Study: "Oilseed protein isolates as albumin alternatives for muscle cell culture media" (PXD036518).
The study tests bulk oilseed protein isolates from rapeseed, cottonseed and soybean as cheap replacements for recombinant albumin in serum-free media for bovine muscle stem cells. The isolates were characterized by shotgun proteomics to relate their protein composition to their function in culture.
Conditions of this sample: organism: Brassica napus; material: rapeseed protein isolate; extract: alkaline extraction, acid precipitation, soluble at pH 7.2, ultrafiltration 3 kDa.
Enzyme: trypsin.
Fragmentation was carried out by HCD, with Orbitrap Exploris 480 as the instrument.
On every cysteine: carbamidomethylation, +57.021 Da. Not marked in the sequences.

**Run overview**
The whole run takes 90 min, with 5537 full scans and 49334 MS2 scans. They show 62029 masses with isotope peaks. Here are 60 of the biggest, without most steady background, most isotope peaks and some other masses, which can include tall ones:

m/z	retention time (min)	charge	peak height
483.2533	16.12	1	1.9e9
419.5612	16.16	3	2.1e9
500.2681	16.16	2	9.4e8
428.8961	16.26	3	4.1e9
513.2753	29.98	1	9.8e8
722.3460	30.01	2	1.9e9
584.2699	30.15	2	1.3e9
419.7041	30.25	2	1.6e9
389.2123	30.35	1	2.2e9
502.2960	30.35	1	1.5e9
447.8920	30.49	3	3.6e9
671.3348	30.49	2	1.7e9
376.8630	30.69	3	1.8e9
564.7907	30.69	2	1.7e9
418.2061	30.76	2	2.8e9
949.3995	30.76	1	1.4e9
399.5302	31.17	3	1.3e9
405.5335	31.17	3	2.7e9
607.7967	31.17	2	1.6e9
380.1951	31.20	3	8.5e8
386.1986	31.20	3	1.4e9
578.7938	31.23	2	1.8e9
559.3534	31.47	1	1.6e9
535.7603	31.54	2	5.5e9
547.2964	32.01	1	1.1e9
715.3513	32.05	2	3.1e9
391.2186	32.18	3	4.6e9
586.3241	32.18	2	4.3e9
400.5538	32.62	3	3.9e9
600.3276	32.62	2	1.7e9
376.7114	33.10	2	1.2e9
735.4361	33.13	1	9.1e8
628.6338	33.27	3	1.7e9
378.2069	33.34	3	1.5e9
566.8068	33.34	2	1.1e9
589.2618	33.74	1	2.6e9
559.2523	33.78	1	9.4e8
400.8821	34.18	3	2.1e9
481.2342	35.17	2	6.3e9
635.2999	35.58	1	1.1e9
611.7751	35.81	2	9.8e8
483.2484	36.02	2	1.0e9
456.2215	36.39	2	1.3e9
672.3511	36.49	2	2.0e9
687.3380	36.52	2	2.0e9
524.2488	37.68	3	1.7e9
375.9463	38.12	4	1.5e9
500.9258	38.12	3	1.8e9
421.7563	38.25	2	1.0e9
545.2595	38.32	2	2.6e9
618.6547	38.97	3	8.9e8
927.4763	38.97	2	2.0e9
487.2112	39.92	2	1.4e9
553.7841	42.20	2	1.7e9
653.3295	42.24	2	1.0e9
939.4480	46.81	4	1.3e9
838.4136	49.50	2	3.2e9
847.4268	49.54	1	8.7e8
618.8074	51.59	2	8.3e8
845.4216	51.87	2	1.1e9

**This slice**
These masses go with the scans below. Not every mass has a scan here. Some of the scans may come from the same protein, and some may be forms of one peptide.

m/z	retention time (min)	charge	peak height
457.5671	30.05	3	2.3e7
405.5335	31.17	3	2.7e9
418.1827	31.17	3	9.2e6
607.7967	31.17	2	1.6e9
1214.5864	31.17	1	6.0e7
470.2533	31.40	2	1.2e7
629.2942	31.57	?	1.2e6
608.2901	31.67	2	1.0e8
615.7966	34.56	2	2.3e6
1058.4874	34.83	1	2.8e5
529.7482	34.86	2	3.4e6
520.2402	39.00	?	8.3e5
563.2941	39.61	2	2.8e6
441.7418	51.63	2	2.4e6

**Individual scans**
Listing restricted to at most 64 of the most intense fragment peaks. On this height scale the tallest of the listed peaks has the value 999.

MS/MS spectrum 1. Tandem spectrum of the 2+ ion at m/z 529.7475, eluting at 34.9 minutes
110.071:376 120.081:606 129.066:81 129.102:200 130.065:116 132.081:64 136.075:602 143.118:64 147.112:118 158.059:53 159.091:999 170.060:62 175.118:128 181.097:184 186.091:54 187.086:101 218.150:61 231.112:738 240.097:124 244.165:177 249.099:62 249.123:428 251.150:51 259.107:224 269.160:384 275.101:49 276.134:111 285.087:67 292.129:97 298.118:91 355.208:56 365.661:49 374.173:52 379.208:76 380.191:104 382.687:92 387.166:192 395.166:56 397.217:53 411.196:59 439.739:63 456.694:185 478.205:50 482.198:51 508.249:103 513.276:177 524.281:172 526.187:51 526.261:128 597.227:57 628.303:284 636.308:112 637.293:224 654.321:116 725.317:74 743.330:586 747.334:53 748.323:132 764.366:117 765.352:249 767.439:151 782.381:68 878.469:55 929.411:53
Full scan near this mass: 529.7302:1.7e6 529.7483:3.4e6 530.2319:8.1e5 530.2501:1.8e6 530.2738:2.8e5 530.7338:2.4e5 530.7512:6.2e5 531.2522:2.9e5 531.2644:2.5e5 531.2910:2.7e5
What it could be:
1. EFQQEQHL, secure, 99%
From: Napin-1A (P24565)
Annotated peaks:
110.071 → immonium H
120.081 → immonium F
249.123 → a2
251.150 → y2-H2O
259.107 → b2-H2O
269.160 → y2
379.208 → y3-H2O
380.191 → y3-NH3
382.687 → y6-H2O 2+
387.166 → b3-H2O
395.166 → int EQH
397.217 → y3
508.249 → y4-H2O
526.261 → y4
636.308 → y5-H2O
637.293 → y5-NH3
654.321 → y5
764.366 → y6-H2O
765.352 → y6-NH3
782.381 → y6

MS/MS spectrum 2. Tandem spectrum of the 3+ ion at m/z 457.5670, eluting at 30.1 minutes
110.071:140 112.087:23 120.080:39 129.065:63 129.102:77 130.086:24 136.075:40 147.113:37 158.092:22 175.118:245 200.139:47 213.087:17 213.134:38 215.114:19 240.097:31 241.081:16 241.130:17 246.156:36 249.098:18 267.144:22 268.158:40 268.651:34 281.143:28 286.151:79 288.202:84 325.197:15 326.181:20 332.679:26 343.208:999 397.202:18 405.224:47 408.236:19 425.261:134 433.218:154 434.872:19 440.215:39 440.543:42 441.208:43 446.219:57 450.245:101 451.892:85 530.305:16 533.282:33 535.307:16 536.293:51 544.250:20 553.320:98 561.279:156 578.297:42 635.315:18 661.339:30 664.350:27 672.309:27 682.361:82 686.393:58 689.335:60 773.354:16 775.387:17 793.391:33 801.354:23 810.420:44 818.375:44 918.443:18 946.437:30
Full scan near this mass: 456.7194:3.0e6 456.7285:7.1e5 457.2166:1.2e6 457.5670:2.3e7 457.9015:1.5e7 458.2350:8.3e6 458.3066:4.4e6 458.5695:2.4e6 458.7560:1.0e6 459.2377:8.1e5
What it could be:
1. REFQQEQHLR, secure, 99%
From: Napin-1A (P24565)
Annotated peaks:
110.071 → immonium H
112.087 → immonium R-NH3
120.080 → immonium F
158.092 → y1-NH3
175.118 → y1
213.134 → y3 2+
268.651 → y4-NH3 2+
281.143 → b4 2+
286.151 → b2
288.202 → y2
332.679 → y5-H2O 2+
397.202 → y6-NH3 2+
405.224 → a3
408.236 → y3-NH3
425.261 → y3
433.218 → b3
451.892 → precursor-NH3 3+
533.282 → a4
535.307 → y4-H2O
536.293 → y4-NH3
544.250 → b4-NH3
553.320 → y4
561.279 → b4
661.339 → a5
664.350 → y5-H2O
672.309 → b5-NH3
682.361 → y5
689.335 → b5
793.391 → y6-NH3
801.354 → b6-NH3
810.420 → y6
818.375 → b6
918.443 → a7
946.437 → b7

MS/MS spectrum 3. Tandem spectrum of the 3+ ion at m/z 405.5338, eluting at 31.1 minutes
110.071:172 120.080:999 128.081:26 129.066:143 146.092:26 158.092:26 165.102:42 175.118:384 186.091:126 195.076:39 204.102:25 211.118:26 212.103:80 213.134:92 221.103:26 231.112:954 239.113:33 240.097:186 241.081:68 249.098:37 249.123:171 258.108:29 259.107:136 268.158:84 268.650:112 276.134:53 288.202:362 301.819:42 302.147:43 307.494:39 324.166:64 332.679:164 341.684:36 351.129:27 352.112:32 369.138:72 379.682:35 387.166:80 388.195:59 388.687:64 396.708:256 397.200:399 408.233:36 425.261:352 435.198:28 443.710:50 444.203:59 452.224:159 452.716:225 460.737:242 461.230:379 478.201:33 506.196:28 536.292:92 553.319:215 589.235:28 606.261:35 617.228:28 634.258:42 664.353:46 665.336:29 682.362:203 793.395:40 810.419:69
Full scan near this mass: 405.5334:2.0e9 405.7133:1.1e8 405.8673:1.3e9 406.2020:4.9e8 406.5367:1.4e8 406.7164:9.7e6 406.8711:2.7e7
Compared with scan 1, the neutral mass is about 156.10 Da heavier. Moved by the same mass: that scan's y2 to 425.261 (y3 here), y3 to 553.319 (y4 here), y4 to 682.362 (y5 here), y5 to 810.419 (y6 here).
What it could be:
1. EFQQEQHLR, secure, 98%
From: Napin-1A (P24565)
Annotated peaks:
110.071 → immonium H
120.080 → immonium F
158.092 → y1-NH3
175.118 → y1
213.134 → y3 2+
240.097 → int QE-H2O
249.123 → a2
258.108 → int QE
259.107 → b2-H2O
268.650 → y4-NH3 2+
276.134 → int FQ
288.202 → y2
332.679 → y5-H2O 2+
341.684 → y5 2+
387.166 → b3-H2O
396.708 → y6-H2O 2+
397.200 → y6-NH3 2+
408.233 → y3-NH3
425.261 → y3
460.737 → y7-H2O 2+
461.230 → y7-NH3 2+
536.292 → y4-NH3
553.319 → y4
664.353 → y5-H2O
665.336 → y5-NH3
682.362 → y5
793.395 → y6-NH3
810.419 → y6

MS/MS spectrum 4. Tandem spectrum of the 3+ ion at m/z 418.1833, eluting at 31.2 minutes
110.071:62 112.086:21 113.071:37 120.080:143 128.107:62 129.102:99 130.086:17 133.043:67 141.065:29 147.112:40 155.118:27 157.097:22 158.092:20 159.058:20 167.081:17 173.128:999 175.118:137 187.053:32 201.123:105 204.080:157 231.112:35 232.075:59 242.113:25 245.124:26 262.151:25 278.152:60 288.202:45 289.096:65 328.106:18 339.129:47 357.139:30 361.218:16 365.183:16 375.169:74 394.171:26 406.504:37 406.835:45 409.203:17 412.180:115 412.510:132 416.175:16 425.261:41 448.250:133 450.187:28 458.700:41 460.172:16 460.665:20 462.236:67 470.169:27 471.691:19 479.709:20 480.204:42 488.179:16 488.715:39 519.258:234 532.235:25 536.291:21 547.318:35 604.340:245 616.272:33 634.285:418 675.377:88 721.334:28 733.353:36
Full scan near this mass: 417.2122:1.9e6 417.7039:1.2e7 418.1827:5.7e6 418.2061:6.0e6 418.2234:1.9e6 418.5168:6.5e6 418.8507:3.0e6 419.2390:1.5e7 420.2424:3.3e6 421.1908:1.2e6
What it could be:
1. EFQQEQHLR and a calcium ion in place of two protons (+37.947 Da), position not fixed by the fragments, uncertain, 50%
From: Napin-1A (P24565), if the peptide is right
Annotated peaks:
110.071 → immonium H
112.086 → immonium R-NH3
120.080 → immonium F
158.092 → y1-NH3
175.118 → y1
288.202 → y2
375.169 → y8 3+
412.180 → precursor-H2O 3+
412.510 → precursor-NH3 3+
416.175 → y6-NH3 2+
425.261 → y3
479.709 → y7-H2O 2+
480.204 → y7-NH3 2+
488.715 → y7 2+
536.291 → y4-NH3

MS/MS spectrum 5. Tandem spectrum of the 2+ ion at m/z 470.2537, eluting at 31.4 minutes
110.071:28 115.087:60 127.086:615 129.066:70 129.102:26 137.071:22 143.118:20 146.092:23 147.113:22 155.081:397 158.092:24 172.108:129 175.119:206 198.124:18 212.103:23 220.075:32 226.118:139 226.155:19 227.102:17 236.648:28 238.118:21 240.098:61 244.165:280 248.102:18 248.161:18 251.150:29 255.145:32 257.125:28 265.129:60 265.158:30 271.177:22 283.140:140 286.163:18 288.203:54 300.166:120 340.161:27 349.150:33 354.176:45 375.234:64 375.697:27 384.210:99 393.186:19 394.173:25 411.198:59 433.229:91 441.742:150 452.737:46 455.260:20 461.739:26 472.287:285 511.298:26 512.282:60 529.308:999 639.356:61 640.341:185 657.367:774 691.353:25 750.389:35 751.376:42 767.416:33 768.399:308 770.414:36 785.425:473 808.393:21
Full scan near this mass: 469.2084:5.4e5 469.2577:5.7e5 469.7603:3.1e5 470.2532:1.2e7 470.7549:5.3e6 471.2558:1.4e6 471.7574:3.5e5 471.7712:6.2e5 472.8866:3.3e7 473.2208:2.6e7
What it could be:
1. GPQQGPSLR, secure, 99%
From: a variant or close relative of Napin-1A (P24565)
Annotated peaks:
127.086 → a2
137.071 → b2-H2O
155.081 → b2
158.092 → y1-NH3
175.119 → y1
198.124 → int PQ-CO
226.118 → int PQ
236.648 → y4 2+
255.145 → a3
257.125 → int QQ
265.129 → b3-H2O
265.158 → y5 2+
271.177 → y2-NH3
283.140 → b3
288.203 → y2
354.176 → int PQQ
375.234 → y3
384.210 → y7-H2O 2+
393.186 → b4-H2O
394.173 → b4-NH3
411.198 → b4
433.229 → y8-NH3 2+
441.742 → y8 2+
455.260 → y4-NH3
461.739 → precursor-NH3 2+
472.287 → y4
511.298 → y5-H2O
512.282 → y5-NH3
529.308 → y5
639.356 → y6-H2O
640.341 → y6-NH3
657.367 → y6
767.416 → y7-H2O
768.399 → y7-NH3
785.425 → y7

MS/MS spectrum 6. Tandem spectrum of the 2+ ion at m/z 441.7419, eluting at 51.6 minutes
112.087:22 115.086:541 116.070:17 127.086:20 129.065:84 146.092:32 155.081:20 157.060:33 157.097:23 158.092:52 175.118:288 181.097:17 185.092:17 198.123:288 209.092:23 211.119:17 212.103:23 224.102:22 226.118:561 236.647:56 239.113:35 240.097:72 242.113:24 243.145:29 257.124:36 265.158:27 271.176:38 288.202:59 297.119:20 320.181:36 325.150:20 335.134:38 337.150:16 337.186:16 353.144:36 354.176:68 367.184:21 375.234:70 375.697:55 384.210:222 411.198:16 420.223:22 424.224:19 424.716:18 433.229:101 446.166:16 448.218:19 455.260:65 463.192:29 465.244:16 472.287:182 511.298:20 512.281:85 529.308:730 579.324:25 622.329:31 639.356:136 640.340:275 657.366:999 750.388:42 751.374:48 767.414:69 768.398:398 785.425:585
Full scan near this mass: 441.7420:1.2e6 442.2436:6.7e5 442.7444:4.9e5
Relative to scan 5, this peptide measures about 57.02 Da lighter. The peaks in common include that scan's y2, y3, y4, y4 2+, y5, y5 2+, y6 and y7. Shifted by that mass: scan 5's b3 to 226.118 (b2 here), b4 to 354.176 (b3 here).
What it could be:
1. PQQGPSLR, secure, 99%
From: a variant or close relative of Napin-1A (P24565)
Annotated peaks:
112.087 → immonium R-NH3
127.086 → int GP-CO
155.081 → int GP
157.097 → int PS-CO
158.092 → y1-NH3
175.118 → y1
185.092 → int PS
198.123 → a2
209.092 → b2-NH3
224.102 → int GPS-H2O
226.118 → b2
236.647 → y4 2+
242.113 → int GPS
257.124 → int QQ
265.158 → y5 2+
271.176 → y2-NH3
288.202 → y2
320.181 → y6-H2O 2+
337.150 → b3-NH3
354.176 → b3
375.234 → y3
384.210 → y7-H2O 2+
411.198 → b4
433.229 → precursor-NH3 2+
455.260 → y4-NH3
472.287 → y4
511.298 → y5-H2O
512.281 → y5-NH3
529.308 → y5
639.356 → y6-H2O
640.340 → y6-NH3
657.366 → y6
767.414 → y7-H2O
768.398 → y7-NH3
785.425 → y7

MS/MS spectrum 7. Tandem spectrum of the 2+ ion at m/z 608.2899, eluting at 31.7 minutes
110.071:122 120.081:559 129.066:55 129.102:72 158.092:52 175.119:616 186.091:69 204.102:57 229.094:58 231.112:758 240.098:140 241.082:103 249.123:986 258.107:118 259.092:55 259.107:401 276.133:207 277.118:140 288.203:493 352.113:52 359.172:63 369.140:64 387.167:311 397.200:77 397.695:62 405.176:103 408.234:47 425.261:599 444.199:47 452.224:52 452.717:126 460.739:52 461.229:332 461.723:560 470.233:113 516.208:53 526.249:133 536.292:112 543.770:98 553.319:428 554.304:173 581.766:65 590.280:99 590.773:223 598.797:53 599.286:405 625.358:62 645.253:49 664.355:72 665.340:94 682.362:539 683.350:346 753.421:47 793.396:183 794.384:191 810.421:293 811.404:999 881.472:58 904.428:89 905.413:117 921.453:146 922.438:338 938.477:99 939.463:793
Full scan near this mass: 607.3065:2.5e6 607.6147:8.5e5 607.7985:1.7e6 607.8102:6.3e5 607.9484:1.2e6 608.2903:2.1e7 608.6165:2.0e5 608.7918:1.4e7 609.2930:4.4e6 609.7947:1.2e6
Against scan 3, the neutral mass is about 0.99 Da heavier. Recurring here: that scan's y1, y2, y3, y4 and y5. Moved by the same mass: scan 3's y6 to 811.404.
What it could be:
1. EFQQ[+0.9840]EQHLR, probable, 95%
From: Napin-1A (P24565)
Annotated peaks:
110.071 → immonium H
120.081 → immonium F
158.092 → y1-NH3
175.119 → y1
241.082 → int Q[+0.9840]E-H2O
249.123 → a2
258.107 → int QQ[+0.9840]
259.092 → int Q[+0.9840]E
259.107 → b2-H2O
276.133 → int FQ
277.118 → b2
288.203 → y2
387.167 → b3-H2O
397.200 → y6-H2O 2+
397.695 → y6-NH3 2+
405.176 → b3
408.234 → y3-NH3
425.261 → y3
461.229 → y7-H2O 2+
461.723 → y7-NH3 2+
470.233 → y7 2+
516.208 → b4-H2O
536.292 → y4-NH3
543.770 → y8 2+
553.319 → y4
599.286 → precursor-H2O 2+
645.253 → b5-H2O
664.355 → y5-H2O
665.340 → y5-NH3
682.362 → y5
793.396 → y6-H2O
794.384 → y6-NH3
811.404 → y6
921.453 → y7-H2O
922.438 → y7-NH3
939.463 → y7

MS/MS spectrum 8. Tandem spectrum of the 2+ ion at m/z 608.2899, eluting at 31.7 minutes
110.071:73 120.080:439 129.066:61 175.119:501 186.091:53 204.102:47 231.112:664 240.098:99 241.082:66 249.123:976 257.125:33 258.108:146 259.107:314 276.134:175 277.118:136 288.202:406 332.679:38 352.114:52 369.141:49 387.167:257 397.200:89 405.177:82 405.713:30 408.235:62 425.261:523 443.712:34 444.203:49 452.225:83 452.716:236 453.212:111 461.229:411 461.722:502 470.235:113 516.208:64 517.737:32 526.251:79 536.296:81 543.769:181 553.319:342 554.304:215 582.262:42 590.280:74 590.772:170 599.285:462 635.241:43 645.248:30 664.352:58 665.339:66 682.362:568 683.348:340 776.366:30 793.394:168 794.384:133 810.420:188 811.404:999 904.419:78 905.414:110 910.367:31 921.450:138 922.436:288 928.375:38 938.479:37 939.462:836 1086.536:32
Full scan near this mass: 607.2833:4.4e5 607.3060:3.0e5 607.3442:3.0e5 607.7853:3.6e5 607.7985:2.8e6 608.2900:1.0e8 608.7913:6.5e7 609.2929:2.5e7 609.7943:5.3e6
Same precursor as scan 7 and at about the same time. Shared peaks include scan 7's y2, y3, y4, y5, y6, y7, y7 2+ and y8 2+.
What it could be:
1. EFQQ[+0.9840]EQHLR, secure, 98%
From: Napin-1A (P24565)
Annotated peaks:
110.071 → immonium H
120.080 → immonium F
175.119 → y1
249.123 → a2
258.108 → int QQ[+0.9840]
259.107 → b2-H2O
276.134 → int FQ
277.118 → b2
288.202 → y2
332.679 → y5-H2O 2+
387.167 → b3-H2O
397.200 → y6-H2O 2+
405.177 → b3
408.235 → y3-NH3
425.261 → y3
461.229 → y7-H2O 2+
461.722 → y7-NH3 2+
470.235 → y7 2+
516.208 → b4-H2O
536.296 → y4-NH3
543.769 → y8 2+
553.319 → y4
599.285 → precursor-H2O 2+
645.248 → b5-H2O
664.352 → y5-H2O
665.339 → y5-NH3
682.362 → y5
793.394 → y6-H2O
794.384 → y6-NH3
811.404 → y6
910.367 → b7-H2O
921.450 → y7-H2O
922.436 → y7-NH3
928.375 → b7
939.462 → y7
1086.536 → y8

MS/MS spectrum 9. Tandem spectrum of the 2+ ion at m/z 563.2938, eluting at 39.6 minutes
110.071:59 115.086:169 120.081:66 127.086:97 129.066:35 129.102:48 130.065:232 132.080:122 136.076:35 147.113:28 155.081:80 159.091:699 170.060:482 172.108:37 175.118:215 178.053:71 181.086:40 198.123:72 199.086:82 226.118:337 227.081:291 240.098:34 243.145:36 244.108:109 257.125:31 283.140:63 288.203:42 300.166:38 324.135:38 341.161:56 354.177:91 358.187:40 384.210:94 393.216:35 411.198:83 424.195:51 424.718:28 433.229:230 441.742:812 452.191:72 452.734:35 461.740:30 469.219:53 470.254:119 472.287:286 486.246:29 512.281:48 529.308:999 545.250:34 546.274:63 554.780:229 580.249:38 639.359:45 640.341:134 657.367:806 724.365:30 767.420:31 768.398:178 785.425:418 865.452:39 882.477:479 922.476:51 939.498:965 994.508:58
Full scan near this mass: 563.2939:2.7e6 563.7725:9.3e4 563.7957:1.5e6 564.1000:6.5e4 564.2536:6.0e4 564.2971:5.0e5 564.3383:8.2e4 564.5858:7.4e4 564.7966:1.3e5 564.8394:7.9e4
Compared with scan 5, this peptide measures about 186.08 Da heavier. Recurring here: scan 5's y1, y2, y4, y5, y6, y7 and y8 2+. Moved by the same mass: scan 5's b2 to 341.161 (b3 here), b3 to 469.219 (b4 here).
What it could be:
1. WGPQQGPSLR, secure, 99%
From: a variant or close relative of Napin-1A (P24565)
Annotated peaks:
127.086 → int GP-CO
155.081 → int GP
159.091 → immonium W
175.118 → y1
198.123 → int PQ-CO
226.118 → int PQ
244.108 → b2
257.125 → int QQ
283.140 → int GPQ
288.203 → y2
341.161 → b3
354.177 → int PQQ
384.210 → y7-H2O 2+
393.216 → y7 2+
411.198 → int GPQQ
433.229 → y8-NH3 2+
441.742 → y8 2+
452.191 → b4-NH3
461.740 → y9-NH3 2+
469.219 → b4
470.254 → y9 2+
472.287 → y4
512.281 → y5-NH3
529.308 → y5
554.780 → precursor-NH3 2+
580.249 → b5-NH3
639.359 → y6-H2O
640.341 → y6-NH3
657.367 → y6
767.420 → y7-H2O
768.398 → y7-NH3
785.425 → y7
865.452 → y8-NH3
882.477 → y8
922.476 → y9-NH3
939.498 → y9

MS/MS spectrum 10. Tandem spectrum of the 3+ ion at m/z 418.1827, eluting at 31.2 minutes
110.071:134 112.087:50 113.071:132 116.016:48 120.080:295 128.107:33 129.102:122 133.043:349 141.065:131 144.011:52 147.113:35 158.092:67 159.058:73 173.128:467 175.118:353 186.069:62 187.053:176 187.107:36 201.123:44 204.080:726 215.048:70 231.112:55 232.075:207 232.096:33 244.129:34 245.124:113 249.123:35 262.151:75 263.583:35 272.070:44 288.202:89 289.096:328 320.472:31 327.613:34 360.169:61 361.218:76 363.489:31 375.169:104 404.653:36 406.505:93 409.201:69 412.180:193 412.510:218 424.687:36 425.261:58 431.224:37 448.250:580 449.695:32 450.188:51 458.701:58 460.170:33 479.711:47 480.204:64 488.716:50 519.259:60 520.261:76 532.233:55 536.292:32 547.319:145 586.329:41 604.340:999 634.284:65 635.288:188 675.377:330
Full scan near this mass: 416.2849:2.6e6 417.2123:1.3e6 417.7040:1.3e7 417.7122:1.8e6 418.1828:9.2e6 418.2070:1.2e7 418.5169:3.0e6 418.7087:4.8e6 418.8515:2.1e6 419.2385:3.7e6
Relative to scan 3, the neutral mass is about 37.95 Da heavier. Recurring here: scan 3's y1, y2 and y3.
What it could be:
1. EFQQEQHLR and a calcium ion in place of two protons (+37.947 Da), position not fixed by the fragments, favoured, 65%
From: Napin-1A (P24565), if the peptide is right
Annotated peaks:
110.071 → immonium H
112.087 → immonium R-NH3
120.080 → immonium F
158.092 → y1-NH3
175.118 → y1
249.123 → a2
288.202 → y2
375.169 → y8 3+
412.180 → precursor-H2O 3+
412.510 → precursor-NH3 3+
424.687 → y6 2+
425.261 → y3
479.711 → y7-H2O 2+
480.204 → y7-NH3 2+
488.716 → y7 2+
536.292 → y4-NH3

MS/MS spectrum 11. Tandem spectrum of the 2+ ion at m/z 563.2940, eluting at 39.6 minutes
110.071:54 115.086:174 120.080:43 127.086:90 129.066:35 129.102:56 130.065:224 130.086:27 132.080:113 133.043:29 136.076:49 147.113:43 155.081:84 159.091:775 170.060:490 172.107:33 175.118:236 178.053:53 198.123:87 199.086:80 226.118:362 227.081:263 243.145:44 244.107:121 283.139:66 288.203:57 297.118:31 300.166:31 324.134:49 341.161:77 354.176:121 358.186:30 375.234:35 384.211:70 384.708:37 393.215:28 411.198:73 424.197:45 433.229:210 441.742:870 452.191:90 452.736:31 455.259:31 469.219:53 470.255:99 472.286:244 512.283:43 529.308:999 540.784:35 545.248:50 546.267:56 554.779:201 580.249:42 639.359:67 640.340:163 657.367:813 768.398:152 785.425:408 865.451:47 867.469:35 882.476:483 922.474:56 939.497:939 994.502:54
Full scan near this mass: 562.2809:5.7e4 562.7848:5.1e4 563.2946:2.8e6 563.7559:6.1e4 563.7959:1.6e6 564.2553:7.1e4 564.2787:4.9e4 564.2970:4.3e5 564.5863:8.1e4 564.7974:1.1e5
The same precursor as scan 9 and at about the same time. The peaks in common include scan 9's y5, y6, y7, y7 2+, y8, y8 2+, y9 and y9 2+.
What it could be:
1. WGPQQGPSLR, secure, 99%
From: a variant or close relative of Napin-1A (P24565)
Annotated peaks:
127.086 → int GP-CO
155.081 → int GP
159.091 → immonium W
175.118 → y1
198.123 → int PQ-CO
226.118 → int PQ
244.107 → b2
283.139 → int GPQ
288.203 → y2
341.161 → b3
354.176 → int PQQ
375.234 → y3
384.211 → y7-H2O 2+
393.215 → y7 2+
411.198 → int GPQQ
433.229 → y8-NH3 2+
441.742 → y8 2+
452.191 → b4-NH3
455.259 → y4-NH3
469.219 → b4
470.255 → y9 2+
472.286 → y4
512.283 → y5-NH3
529.308 → y5
554.779 → precursor-NH3 2+
580.249 → b5-NH3
639.359 → y6-H2O
640.340 → y6-NH3
657.367 → y6
768.398 → y7-NH3
785.425 → y7
865.451 → y8-NH3
882.476 → y8
922.474 → y9-NH3
939.497 → y9

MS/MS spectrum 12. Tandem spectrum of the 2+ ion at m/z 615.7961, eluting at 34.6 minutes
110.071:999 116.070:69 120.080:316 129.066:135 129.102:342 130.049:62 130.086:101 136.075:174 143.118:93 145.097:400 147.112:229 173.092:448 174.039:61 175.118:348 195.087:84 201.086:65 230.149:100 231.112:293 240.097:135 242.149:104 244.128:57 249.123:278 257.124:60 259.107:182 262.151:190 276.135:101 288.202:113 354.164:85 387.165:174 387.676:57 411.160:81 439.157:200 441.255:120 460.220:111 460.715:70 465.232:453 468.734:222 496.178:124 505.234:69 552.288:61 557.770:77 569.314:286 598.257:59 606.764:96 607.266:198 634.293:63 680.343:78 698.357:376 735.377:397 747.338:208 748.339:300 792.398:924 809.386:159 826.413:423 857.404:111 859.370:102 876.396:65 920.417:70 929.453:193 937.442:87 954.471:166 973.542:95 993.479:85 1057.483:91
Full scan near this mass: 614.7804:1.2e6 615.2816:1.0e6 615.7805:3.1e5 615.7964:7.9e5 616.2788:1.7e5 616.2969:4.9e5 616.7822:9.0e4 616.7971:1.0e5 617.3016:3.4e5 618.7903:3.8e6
Relative to scan 3, the neutral mass is about 16.00 Da heavier. Shared peaks include that scan's y1 and y2. Moved by the same mass: scan 3's y3 to 441.255, y4 to 569.314, y5 to 698.357, y6 to 826.413.
What it could be:
1. EFQQEQH[+15.9949]LR, probable, 90%
From: Napin-1A (P24565)
Annotated peaks:
110.071 → immonium H
120.080 → immonium F
175.118 → y1
249.123 → a2
259.107 → b2-H2O
288.202 → y2
387.165 → b3-H2O
411.160 → int EQH[+15.9949]
441.255 → y3
468.734 → y7-H2O 2+
552.288 → y4-NH3
569.314 → y4
680.343 → y5-H2O
698.357 → y5
809.386 → y6-NH3
826.413 → y6
937.442 → y7-NH3
954.471 → y7

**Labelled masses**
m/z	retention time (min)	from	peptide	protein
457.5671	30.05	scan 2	REFQQEQHLR	Napin-1A (P24565)
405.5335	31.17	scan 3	EFQQEQHLR	Napin-1A (P24565)
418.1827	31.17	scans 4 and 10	EFQQEQHLR + a calcium ion in place of two protons (+37.947 Da) (site open) (uncertain)	Napin-1A (P24565), if the peptide is right
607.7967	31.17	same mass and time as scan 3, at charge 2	EFQQEQHLR	Napin-1A (P24565)
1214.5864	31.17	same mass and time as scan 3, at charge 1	EFQQEQHLR	Napin-1A (P24565)
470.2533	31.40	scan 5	GPQQGPSLR	a variant or close relative of Napin-1A (P24565)
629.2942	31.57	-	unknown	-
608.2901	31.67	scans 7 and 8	EFQQ[+0.9840]EQHLR	Napin-1A (P24565)
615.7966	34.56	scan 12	EFQQEQH[+15.9949]LR	Napin-1A (P24565)
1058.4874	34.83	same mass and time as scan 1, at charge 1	EFQQEQHL	Napin-1A (P24565)
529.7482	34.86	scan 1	EFQQEQHL	Napin-1A (P24565)
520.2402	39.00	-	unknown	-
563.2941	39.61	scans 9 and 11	WGPQQGPSLR	a variant or close relative of Napin-1A (P24565)
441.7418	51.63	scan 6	PQQGPSLR	a variant or close relative of Napin-1A (P24565)

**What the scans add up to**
- Scans 1, 2, 3, 5, 6, 7, 8, 9, 11 and 12: 6 peptides of Napin-1A (P24565) or of its close relatives. Scans 4 and 10 may belong here too.